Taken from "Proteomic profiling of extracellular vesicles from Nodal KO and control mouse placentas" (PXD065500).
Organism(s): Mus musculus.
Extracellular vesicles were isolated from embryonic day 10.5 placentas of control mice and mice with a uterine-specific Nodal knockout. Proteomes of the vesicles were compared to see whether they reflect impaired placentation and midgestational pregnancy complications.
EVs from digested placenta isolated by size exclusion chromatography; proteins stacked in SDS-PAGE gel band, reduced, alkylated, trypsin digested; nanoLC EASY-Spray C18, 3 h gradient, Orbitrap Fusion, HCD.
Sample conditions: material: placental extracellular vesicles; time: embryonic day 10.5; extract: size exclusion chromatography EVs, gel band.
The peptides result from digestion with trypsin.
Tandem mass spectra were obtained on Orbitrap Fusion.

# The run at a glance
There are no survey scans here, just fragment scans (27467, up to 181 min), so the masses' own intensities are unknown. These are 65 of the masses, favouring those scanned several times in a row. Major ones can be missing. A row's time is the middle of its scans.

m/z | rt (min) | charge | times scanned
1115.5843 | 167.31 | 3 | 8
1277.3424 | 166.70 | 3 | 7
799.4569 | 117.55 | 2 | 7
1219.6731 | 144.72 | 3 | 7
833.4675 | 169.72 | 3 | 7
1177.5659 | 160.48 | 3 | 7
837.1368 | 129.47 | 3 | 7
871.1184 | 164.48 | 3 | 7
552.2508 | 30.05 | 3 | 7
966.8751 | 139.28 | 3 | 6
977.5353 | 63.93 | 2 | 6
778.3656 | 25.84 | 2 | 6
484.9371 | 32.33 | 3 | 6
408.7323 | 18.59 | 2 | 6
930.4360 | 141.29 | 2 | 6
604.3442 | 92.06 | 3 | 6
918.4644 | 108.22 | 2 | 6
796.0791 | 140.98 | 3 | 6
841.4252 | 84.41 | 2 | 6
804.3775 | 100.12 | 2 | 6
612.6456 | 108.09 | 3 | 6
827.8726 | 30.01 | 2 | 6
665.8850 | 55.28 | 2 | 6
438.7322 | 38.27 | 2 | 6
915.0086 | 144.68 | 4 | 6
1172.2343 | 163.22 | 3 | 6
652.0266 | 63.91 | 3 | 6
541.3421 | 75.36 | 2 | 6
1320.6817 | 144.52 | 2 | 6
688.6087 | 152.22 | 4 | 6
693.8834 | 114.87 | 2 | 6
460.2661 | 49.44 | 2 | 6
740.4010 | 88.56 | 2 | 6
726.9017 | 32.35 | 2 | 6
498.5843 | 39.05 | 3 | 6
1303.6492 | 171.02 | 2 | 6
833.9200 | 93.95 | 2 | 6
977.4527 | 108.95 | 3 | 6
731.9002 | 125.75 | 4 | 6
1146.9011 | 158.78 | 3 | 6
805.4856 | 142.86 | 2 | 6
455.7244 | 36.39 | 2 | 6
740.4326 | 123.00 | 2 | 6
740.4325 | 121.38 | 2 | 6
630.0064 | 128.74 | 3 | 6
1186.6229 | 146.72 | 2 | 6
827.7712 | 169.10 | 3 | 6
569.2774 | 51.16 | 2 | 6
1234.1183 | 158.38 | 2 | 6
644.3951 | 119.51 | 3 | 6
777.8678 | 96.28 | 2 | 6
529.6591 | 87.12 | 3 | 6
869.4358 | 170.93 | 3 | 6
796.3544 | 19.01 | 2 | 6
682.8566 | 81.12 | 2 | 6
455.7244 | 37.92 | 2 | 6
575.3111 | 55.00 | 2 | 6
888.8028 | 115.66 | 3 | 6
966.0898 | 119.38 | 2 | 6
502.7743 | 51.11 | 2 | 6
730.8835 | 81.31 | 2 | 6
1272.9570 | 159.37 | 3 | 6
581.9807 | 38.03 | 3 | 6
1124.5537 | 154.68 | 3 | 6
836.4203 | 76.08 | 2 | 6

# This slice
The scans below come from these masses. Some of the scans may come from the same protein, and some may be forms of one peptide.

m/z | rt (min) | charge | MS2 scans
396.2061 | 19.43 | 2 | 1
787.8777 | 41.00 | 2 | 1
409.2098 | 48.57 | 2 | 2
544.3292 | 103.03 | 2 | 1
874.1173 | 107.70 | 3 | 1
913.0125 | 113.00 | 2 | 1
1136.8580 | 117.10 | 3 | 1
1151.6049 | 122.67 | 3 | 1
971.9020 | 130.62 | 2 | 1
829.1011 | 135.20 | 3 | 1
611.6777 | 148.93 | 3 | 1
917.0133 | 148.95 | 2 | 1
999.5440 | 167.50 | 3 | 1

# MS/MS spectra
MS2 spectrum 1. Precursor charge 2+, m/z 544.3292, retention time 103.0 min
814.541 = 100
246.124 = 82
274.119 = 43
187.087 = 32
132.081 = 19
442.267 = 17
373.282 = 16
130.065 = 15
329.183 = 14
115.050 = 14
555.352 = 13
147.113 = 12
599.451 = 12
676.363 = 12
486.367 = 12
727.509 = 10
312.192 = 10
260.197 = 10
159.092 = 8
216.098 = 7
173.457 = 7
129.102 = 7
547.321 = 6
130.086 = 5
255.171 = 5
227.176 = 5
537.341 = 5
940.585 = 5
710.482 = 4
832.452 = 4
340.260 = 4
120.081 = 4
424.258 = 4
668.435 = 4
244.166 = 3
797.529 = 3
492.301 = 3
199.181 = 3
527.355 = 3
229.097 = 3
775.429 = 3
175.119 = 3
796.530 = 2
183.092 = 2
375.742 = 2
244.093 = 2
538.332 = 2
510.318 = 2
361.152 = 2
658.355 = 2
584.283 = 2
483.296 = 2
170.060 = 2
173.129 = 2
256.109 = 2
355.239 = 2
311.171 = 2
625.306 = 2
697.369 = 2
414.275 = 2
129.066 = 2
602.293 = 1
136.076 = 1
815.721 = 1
Fragment matches: 147.113 -> y1 +K, 260.197 -> y2 +L, 373.282 -> y3 +L, 486.367 -> y4 +L, 599.451 -> y5 +L, 727.509 -> y6 +Q, 814.541 -> y7 +S, 274.119 -> b2 +SW, 361.152 -> b3 +S, 602.293 -> b5 +QL, 129.102 -> y1-H2O, 130.086 -> y1-NH3, 710.482 -> y6-NH3, 796.530 -> y7-H2O, 492.301 -> y8-NH3(2+), 256.109 -> b2-H2O, 584.283 -> b5-H2O, 697.369 -> b6-H2O, 246.124 -> a2, 199.181 -> LL-CO internal, 216.098 -> SQ internal, 227.176 -> LL internal, 311.171 -> SQL-H2O internal, 329.183 -> SQL internal, 340.260 -> LLL internal, 355.239 -> QLL internal, 442.267 -> SQLL internal, 159.092 -> Imm-W
Interpretation: SWSQLLLLK
Conf.: near certain
Protein: Tumor necrosis factor ligand superfamily member 9 (Tnfsf9, P41274)

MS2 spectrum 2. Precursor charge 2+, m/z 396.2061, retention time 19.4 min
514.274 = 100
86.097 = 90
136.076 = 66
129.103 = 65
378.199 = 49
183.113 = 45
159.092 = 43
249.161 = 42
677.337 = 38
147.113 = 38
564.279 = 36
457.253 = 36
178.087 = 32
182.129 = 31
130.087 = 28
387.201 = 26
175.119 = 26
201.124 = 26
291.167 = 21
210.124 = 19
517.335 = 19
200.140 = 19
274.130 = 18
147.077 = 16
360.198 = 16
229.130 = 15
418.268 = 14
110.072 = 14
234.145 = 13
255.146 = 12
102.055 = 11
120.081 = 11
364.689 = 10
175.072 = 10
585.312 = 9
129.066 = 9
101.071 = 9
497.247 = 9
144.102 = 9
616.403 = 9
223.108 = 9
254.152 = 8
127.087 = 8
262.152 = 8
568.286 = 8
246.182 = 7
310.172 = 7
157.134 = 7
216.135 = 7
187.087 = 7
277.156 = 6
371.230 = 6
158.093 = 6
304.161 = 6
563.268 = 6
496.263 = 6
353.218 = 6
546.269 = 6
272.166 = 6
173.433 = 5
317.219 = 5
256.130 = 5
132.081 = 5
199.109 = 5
Fragment matches: 147.113 -> y1 +K, 234.145 -> y2 +S, 291.167 -> y3 +G, 378.199 -> y4 +S, 564.279 -> y5 +W, 129.103 -> y1-H2O, 130.087 -> y1-NH3, 216.135 -> y2-H2O, 546.269 -> y5-H2O, 210.124 -> b2-H2O, 101.071 -> a1, 200.140 -> a2, 387.201 -> precursor-H2O(2+), 159.092 -> Imm-W
Interpretation: QVWSGSK
Conf.: near certain
Protein: Protein OS-9 (Os9, Q8K2C7)
Another precursor seems to contribute: IYGPGAGR, charge 2, m/z 395.71; its peaks: 175.119 -> y1, 277.156 -> b2, 360.198 -> y4, 457.253 -> y5, 514.274 -> y6, 677.337 -> y7

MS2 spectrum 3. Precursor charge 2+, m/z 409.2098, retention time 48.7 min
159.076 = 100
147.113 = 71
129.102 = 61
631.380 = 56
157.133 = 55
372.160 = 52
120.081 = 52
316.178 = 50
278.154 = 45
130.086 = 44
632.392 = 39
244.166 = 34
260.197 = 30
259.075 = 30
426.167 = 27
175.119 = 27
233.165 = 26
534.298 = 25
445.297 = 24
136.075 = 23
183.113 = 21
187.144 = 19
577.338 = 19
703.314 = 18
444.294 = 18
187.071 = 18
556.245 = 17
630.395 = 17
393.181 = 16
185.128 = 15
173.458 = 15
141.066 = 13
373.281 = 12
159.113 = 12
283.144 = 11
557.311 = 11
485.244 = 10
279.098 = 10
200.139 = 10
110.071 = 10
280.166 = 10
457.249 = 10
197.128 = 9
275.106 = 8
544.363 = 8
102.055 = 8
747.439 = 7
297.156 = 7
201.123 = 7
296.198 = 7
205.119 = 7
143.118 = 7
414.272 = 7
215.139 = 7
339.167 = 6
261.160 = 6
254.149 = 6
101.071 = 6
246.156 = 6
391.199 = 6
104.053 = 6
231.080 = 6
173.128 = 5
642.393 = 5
Fragment matches: 147.113 -> y1 +K, 260.197 -> y2 +L, 373.281 -> y3 +L, 534.298 -> y4 +C[+58.0055], 316.178 -> y5(2+) +P, 187.071 -> b2 +DA, 129.102 -> y1-H2O, 130.086 -> y1-NH3, 159.076 -> a2, 372.160 -> PC[+58.0055]L internal, 485.244 -> PC[+58.0055]LL internal
Interpretation: DAPC[+58.0055]LLK
Conf.: very likely
Protein: Protein OS-9 (Os9, Q8K2C7)

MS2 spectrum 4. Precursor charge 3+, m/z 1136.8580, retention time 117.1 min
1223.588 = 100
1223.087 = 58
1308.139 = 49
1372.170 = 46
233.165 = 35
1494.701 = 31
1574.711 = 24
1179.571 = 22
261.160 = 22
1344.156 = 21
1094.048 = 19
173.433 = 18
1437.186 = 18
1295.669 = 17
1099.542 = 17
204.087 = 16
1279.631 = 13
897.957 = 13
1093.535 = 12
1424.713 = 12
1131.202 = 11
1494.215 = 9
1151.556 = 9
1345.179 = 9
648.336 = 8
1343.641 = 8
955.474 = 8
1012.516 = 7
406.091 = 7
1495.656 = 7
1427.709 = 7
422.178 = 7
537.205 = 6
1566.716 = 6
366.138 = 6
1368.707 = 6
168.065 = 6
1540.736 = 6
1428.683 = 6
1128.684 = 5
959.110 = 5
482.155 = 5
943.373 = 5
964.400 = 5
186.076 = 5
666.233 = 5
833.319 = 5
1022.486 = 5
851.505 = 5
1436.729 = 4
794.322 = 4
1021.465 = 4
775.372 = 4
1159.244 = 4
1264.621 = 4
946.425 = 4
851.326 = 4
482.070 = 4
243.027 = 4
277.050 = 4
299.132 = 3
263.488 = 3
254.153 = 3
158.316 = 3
Fragment matches: 851.505 -> y7, 1012.516 -> y8 +C[+58.0055], 1099.542 -> y9 +S, 1295.669 -> y11 +PV, 648.336 -> y11(2+), 1424.713 -> y12 +E, 897.957 -> y15(2+) +RVD, 955.474 -> y16(2+) +D, 1093.535 -> y18(2+) +YI, 1179.571 -> y20(2+) +GD, 1223.087 -> y21(2+) +S, 1279.631 -> y22(2+) +I, 1308.139 -> y23(2+) +G, 1343.641 -> y24(2+) +A, 1372.170 -> y25(2+) +G, 1494.215 -> y27(2+) +DE, 1574.711 -> y28(2+) +C[+58.0055], 261.160 -> b2 +FL, 422.178 -> b3 +C[+58.0055], 537.205 -> b4 +D, 851.326 -> b8, 964.400 -> b9 +I, 833.319 -> b8-H2O, 233.165 -> a2, 1131.202 -> precursor-NH3(3+), 277.050 -> C[+58.0055]D internal, 406.091 -> C[+58.0055]DE internal, 1094.048 -> y18(2+)+i, 1223.588 -> y21(2+)+i, 1344.156 -> y24(2+)+i
Interpretation: FLC[+58.0055]DEGAGISGDYIDRVDEPVSC[+58.0055]SYVLTIR
Conf.: very likely
Protein: Protein OS-9 (Os9, Q8K2C7)

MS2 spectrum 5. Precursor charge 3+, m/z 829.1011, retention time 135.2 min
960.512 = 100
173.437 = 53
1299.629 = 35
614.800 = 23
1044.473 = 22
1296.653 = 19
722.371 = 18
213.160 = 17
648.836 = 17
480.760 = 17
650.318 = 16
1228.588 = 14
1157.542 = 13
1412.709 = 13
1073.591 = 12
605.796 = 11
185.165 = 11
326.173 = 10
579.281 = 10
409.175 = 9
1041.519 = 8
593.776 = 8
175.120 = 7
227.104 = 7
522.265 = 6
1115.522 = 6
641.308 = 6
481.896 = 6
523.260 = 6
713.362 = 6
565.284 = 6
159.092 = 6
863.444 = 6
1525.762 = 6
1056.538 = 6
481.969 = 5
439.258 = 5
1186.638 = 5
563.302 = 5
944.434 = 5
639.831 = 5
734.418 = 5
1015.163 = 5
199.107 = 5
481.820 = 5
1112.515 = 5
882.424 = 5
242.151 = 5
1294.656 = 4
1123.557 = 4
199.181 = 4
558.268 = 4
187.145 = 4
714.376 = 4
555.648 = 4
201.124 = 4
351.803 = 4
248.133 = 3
Fragment matches: 409.175 -> y3 +C[+58.0055]TK, 522.265 -> y4 +L, 734.418 -> y6 +VI, 863.444 -> y7 +E, 960.512 -> y8 +P, 480.760 -> y8(2+), 1073.591 -> y9 +I, 1044.473 -> b9, 1157.542 -> b10 +I, 579.281 -> b10(2+), 1228.588 -> b11 +A, 614.800 -> b11(2+), 1299.629 -> b12 +A, 650.318 -> b12(2+), 1412.709 -> b13 +L, 1525.762 -> b14 +I, 605.796 -> b11-H2O(2+), 641.308 -> b12-H2O(2+), 187.145 -> a2, 185.165 -> VI-CO internal, 199.107 -> PE-CO internal, 201.124 -> LS internal, 213.160 -> VI internal, 227.104 -> PE internal, 326.173 -> PEV internal, 439.258 -> IPEV internal, 713.362 -> PEVILC[+58.0055] internal, 714.376 -> PEVILC[+58.0055] internal+i
Interpretation: TLSAEHEEFIAALIPEVILC[+58.0055]TK
Conf.: very likely
Protein: RRP12-like protein (Rrp12, Q6P5B0)

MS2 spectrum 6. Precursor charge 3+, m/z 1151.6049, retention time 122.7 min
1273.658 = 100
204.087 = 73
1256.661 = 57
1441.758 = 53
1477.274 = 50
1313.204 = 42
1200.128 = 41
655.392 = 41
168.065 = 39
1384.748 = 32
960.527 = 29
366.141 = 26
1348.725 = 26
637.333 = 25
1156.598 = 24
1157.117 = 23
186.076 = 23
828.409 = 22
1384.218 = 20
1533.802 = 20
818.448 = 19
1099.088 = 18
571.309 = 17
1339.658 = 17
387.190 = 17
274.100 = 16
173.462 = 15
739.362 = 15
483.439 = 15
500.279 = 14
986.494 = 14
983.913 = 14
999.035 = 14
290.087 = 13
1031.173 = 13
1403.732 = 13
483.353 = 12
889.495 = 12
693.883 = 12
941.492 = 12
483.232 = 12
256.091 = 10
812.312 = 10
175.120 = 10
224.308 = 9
Fragment matches: 175.120 -> y1 +R, 655.392 -> y6, 818.448 -> y7 +Y, 889.495 -> y8 +A, 960.527 -> y9 +A, 1273.658 -> y12 +PTD, 637.333 -> y12(2+), 693.883 -> y13(2+) +L, 999.035 -> y19(2+), 1099.088 -> y21(2+) +TV, 1156.598 -> y22(2+) +D, 1200.128 -> y23(2+) +S, 1313.204 -> y25(2+) +LL, 1348.725 -> y26(2+) +A, 1384.218 -> y27(2+) +A, 1441.758 -> y28(2+) +D, 1477.274 -> y29(2+) +A, 1533.802 -> y30(2+) +L, 274.100 -> b3 +DTG, 387.190 -> b4 +L, 500.279 -> b5 +L, 571.309 -> b6 +A, 828.409 -> b9 +DAA, 941.492 -> b10 +L, 1256.661 -> b13 +LSD, 256.091 -> b3-H2O, 739.362 -> b8-H2O, 1339.658 -> b14-H2O, 1157.117 -> y22(2+)+i
Interpretation: DTGLLADAALLSDTVRPTNAALPTDAAYPAVNVR
Conf.: near certain
Protein: Tumor necrosis factor ligand superfamily member 9 (Tnfsf9, P41274)

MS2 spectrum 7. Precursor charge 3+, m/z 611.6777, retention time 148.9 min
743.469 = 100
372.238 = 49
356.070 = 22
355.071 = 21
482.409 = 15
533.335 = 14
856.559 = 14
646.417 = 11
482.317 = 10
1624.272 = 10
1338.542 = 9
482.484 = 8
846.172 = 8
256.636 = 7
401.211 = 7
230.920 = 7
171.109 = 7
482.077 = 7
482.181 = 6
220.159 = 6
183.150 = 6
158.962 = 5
Fragment matches: 533.335 -> y5, 646.417 -> y6 +L, 743.469 -> y7 +P, 372.238 -> y7(2+), 856.559 -> y8 +L, 171.109 -> b2 +LG
Interpretation: LGFFTTYFLPLATTLK
Conf.: very likely
Protein: RRP12-like protein (Rrp12, Q6P5B0)

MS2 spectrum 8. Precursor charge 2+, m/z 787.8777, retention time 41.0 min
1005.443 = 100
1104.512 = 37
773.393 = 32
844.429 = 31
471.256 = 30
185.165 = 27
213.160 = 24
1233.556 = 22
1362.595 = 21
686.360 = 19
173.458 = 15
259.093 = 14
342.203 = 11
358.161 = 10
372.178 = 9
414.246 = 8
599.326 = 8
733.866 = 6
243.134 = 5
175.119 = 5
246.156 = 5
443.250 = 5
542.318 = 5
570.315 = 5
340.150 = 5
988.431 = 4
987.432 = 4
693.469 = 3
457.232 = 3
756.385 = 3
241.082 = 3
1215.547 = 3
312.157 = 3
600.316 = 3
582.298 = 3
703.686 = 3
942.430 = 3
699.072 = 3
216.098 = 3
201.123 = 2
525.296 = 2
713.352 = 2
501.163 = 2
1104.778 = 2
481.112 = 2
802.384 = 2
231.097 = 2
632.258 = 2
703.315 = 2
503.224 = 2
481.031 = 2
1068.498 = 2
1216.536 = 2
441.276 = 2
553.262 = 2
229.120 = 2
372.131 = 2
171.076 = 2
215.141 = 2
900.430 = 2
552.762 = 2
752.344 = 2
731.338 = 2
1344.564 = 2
Fragment matches: 175.119 -> y1 +R, 246.156 -> y2 +A, 414.246 -> y4 +PA, 599.326 -> y6 +QG, 686.360 -> y7 +S, 773.393 -> y8 +S, 844.429 -> y9 +A, 1005.443 -> y10 +C[+58.0055], 503.224 -> y10(2+), 552.762 -> y11(2+) +V, 1233.556 -> y12 +E, 1362.595 -> y13 +E, 213.160 -> b2 +VL, 342.203 -> b3 +E, 570.315 -> b5 +EV, 582.298 -> y6-NH3, 987.432 -> y10-H2O, 1215.547 -> y12-H2O, 1216.536 -> y12-NH3, 185.165 -> a2, 542.318 -> a5, 201.123 -> EV-CO internal, 215.141 -> LE-CO internal, 216.098 -> SQ internal, 229.120 -> EV internal, 231.097 -> EE-CO internal, 241.082 -> EE-H2O internal, 243.134 -> LE internal, 259.093 -> EE internal, 340.150 -> EEV-H2O internal, 358.161 -> EEV internal, 372.178 -> LEE internal, 553.262 -> y11(2+)+i, 988.431 -> y10-H2O+i
Interpretation: VLEEVC[+58.0055]ASSQGPAAR
Conf.: very likely
Protein: RRP12-like protein (Rrp12, Q6P5B0)

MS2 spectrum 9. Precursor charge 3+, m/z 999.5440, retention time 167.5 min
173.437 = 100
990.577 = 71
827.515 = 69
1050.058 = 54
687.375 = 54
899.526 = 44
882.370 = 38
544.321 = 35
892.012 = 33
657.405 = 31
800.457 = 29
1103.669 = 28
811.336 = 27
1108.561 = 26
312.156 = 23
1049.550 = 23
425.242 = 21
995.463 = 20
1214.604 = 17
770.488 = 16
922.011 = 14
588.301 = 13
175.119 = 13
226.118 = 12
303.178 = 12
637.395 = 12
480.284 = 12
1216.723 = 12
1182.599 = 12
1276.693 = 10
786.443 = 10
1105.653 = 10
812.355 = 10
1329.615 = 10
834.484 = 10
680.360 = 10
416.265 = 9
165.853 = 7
Fragment matches: 175.119 -> y1 +R, 303.178 -> y2 +Q, 416.265 -> y3 +L, 544.321 -> y4 +Q, 657.405 -> y5 +L, 770.488 -> y6 +I, 827.515 -> y7 +G, 990.577 -> y8 +Y, 1103.669 -> y9 +L, 892.012 -> y16(2+), 1049.550 -> y19(2+) +PGC[+58.0055], 637.395 -> b6, 800.457 -> b7 +Y, 899.526 -> b8 +V, 1214.604 -> b11 +PGC[+58.0055], 786.443 -> y14-NH3(2+), 834.484 -> y15-H2O(2+), 312.156 -> PVD internal, 425.242 -> PVDI internal, 588.301 -> PVDIY internal, 687.375 -> PVDIYV internal, 1050.058 -> y19(2+)+i
Interpretation: IVPVDIYVPGC[+58.0055]PPTAEALLYGILQLQR
Conf.: very likely
Protein: NADH dehydrogenase [ubiquinone] iron-sulfur protein 7, mitochondrial (Ndufs7, Q9DC70)

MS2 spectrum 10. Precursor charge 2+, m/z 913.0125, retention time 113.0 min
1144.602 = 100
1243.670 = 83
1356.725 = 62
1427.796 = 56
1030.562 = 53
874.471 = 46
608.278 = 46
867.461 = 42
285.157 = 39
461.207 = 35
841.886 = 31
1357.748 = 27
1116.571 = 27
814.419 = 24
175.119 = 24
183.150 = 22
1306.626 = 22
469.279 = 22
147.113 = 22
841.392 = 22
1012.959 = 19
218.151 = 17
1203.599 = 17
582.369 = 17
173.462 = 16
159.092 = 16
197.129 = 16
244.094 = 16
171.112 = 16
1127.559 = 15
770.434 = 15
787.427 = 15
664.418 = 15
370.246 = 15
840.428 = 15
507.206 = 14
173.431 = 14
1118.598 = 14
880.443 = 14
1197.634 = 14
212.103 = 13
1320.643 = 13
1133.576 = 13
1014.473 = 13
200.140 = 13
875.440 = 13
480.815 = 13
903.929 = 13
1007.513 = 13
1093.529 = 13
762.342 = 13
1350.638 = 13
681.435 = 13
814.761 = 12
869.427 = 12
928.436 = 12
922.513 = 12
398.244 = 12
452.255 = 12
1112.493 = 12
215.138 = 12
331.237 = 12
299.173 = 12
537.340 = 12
Fragment matches: 175.119 -> y1 +R, 787.427 -> y7, 874.471 -> y8 +S, 1030.562 -> y10 +GV, 1144.602 -> y11 +N, 1243.670 -> y12 +V, 1427.796 -> y14 +AL, 171.112 -> b2 +GL, 285.157 -> b3 +N, 398.244 -> b4 +I, 469.279 -> b5 +A, 582.369 -> b6 +L, 681.435 -> b7 +V, 1127.559 -> y11-NH3, 452.255 -> b5-NH3, 664.418 -> b7-NH3, 370.246 -> a4, 299.173 -> NIA internal
Interpretation: GLNIALVNGVSGELLEAR
Conf.: near certain
Protein: Protein FAM3A (Fam3a, Q9D8T0)

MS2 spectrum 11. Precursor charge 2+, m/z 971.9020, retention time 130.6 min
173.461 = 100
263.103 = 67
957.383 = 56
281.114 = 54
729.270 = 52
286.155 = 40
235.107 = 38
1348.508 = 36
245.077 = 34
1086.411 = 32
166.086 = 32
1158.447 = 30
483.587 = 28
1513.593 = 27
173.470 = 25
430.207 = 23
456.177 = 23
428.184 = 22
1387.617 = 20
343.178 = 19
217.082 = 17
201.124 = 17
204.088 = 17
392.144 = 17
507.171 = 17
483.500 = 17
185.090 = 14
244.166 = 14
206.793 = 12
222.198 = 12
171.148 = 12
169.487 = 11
Fragment matches: 166.086 -> y1 +F, 281.114 -> y2 +D, 428.184 -> y3 +F, 957.383 -> y8, 1513.593 -> y14, 286.155 -> b2 +VW, 343.178 -> b3 +G, 430.207 -> b4 +S, 263.103 -> y2-H2O, 392.144 -> DEF internal, 456.177 -> PGGED internal, 507.171 -> DEFD internal
Interpretation: VWGSPGGEDTGDLDEFDF
Conf.: very likely
Protein: Protein OS-9 (Os9, Q8K2C7)

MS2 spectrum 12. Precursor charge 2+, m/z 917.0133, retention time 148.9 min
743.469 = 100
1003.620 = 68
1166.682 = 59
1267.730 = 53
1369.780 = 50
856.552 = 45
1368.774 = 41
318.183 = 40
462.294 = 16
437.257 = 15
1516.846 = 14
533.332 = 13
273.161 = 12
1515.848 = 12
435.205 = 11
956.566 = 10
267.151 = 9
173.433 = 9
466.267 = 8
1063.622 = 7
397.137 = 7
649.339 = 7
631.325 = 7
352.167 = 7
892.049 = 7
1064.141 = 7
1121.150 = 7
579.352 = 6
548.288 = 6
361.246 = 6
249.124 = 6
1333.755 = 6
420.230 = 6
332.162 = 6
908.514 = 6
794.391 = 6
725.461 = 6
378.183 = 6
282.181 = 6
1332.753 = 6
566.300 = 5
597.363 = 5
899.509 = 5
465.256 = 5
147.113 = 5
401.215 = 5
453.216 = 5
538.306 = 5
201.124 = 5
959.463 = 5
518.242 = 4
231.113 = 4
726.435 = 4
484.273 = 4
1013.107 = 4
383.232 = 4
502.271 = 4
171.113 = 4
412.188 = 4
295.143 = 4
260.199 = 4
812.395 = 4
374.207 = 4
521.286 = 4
The same neutral mass as scan 7, in a different charge state and at about the same time. The peaks in common include that scan's b2, y5, y7 and y8.
Fragment matches: 147.113 -> y1 +K, 260.199 -> y2 +L, 361.246 -> y3 +T, 462.294 -> y4 +T, 533.332 -> y5 +A, 743.469 -> y7 +PL, 856.552 -> y8 +L, 1003.620 -> y9 +F, 1166.682 -> y10 +Y, 1267.730 -> y11 +T, 1368.774 -> y12 +T, 1515.848 -> y13 +F, 171.113 -> b2 +LG, 318.183 -> b3 +F, 465.256 -> b4 +F, 566.300 -> b5 +T, 725.461 -> y7-H2O, 726.435 -> y7-NH3, 548.288 -> b5-H2O, 649.339 -> b6-H2O, 812.395 -> b7-H2O, 959.463 -> b8-H2O, 437.257 -> a4, 538.306 -> a5, 908.514 -> precursor-NH3(2+), 231.113 -> FT-H2O internal, 249.124 -> FT internal, 267.151 -> FF-CO internal, 282.181 -> PLA internal, 295.143 -> FF internal, 352.167 -> GFF internal, 383.232 -> PLAT internal, 412.188 -> TYF internal, 453.216 -> GFFT internal, 484.273 -> PLATT internal, 597.363 -> PLATTL internal, 1369.780 -> y12+i, 1516.846 -> y13+i
Interpretation: LGFFTTYFLPLATTLK
Conf.: near certain
Protein: RRP12-like protein (Rrp12, Q6P5B0)

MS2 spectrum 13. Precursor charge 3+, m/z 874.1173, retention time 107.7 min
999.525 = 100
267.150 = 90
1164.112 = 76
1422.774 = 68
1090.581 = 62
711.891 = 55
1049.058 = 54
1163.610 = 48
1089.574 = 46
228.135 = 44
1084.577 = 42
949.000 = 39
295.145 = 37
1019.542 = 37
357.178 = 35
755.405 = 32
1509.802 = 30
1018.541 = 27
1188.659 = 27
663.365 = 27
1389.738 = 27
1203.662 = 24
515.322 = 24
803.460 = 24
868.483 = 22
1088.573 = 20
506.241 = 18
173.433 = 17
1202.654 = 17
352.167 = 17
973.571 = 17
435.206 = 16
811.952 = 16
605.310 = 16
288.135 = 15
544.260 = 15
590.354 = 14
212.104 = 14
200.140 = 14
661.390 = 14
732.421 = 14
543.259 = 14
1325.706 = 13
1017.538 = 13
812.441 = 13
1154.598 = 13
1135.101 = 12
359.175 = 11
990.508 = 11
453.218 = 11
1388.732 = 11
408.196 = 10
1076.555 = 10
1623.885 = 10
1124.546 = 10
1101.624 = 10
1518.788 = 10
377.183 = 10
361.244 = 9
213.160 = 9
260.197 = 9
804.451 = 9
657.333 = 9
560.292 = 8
Fragment matches: 260.197 -> y2 +LK, 361.244 -> y3 +T, 590.354 -> y5 +TQ, 661.390 -> y6 +A, 732.421 -> y7 +A, 803.460 -> y8 +A, 973.571 -> y10 +VA, 1101.624 -> y11 +Q, 1188.659 -> y12 +S, 663.365 -> y13(2+) +H, 1422.774 -> y14 +P, 711.891 -> y14(2+), 1509.802 -> y15 +S, 755.405 -> y15(2+), 811.952 -> y16(2+) +L, 868.483 -> y17(2+) +L, 949.000 -> y18(2+) +C[+58.0055], 999.525 -> y19(2+) +T, 1049.058 -> y20(2+) +V, 1084.577 -> y21(2+) +A, 1135.101 -> y22(2+) +T, 1163.610 -> y23(2+) +G, 295.145 -> b2 +FF, 352.167 -> b3 +G, 453.218 -> b4 +T, 990.508 -> y19-H2O(2+), 1154.598 -> y23-H2O(2+), 435.206 -> b4-H2O, 506.241 -> b5-H2O, 605.310 -> b6-H2O, 267.150 -> a2, 200.140 -> QV-CO internal, 228.135 -> QV internal, 377.183 -> FGTA internal, 804.451 -> y8+i, 812.441 -> y16(2+)+i, 1164.112 -> y23(2+)+i
Interpretation: FFGTAVTC[+58.0055]LLSPHSQVAAAATQTLK
Conf.: very likely
Protein: RRP12-like protein (Rrp12, Q6P5B0)

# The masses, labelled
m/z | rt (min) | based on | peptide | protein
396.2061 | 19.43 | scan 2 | QVWSGSK | Os9
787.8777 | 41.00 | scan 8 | VLEEVC[+58.0055]ASSQGPAAR | Rrp12
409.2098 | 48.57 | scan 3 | DAPC[+58.0055]LLK | Os9
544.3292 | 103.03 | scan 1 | SWSQLLLLK | Tnfsf9
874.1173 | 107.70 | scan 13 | FFGTAVTC[+58.0055]LLSPHSQVAAAATQTLK | Rrp12
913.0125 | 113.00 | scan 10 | GLNIALVNGVSGELLEAR | Fam3a
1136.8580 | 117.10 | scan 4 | FLC[+58.0055]DEGAGISGDYIDRVDEPVSC[+58.0055]SYVLTIR | Os9
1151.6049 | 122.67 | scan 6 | DTGLLADAALLSDTVRPTNAALPTDAAYPAVNVR | Tnfsf9
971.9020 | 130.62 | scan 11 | VWGSPGGEDTGDLDEFDF | Os9
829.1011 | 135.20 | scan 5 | TLSAEHEEFIAALIPEVILC[+58.0055]TK | Rrp12
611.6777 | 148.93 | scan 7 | LGFFTTYFLPLATTLK | Rrp12
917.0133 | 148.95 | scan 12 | LGFFTTYFLPLATTLK | Rrp12
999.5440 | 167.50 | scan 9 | IVPVDIYVPGC[+58.0055]PPTAEALLYGILQLQR | Ndufs7

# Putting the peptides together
- Scans 1 and 6: 2 peptides of Tumor necrosis factor ligand superfamily member 9 (Tnfsf9, P41274). These scans cover residues 31-64 and 256-264 of its 309 residues.
- Scans 2, 3, 4 and 11: 4 peptides of Protein OS-9 (Os9, Q8K2C7). These scans cover residues 107-113, 194-223, 282-288 and 655-672 of its 672 residues.
- Scans 5, 7, 8, 12 and 13: 4 peptides of RRP12-like protein (Rrp12, Q6P5B0). These scans cover residues 417-441, 583-598, 795-809 and 847-868 of its 1295 residues.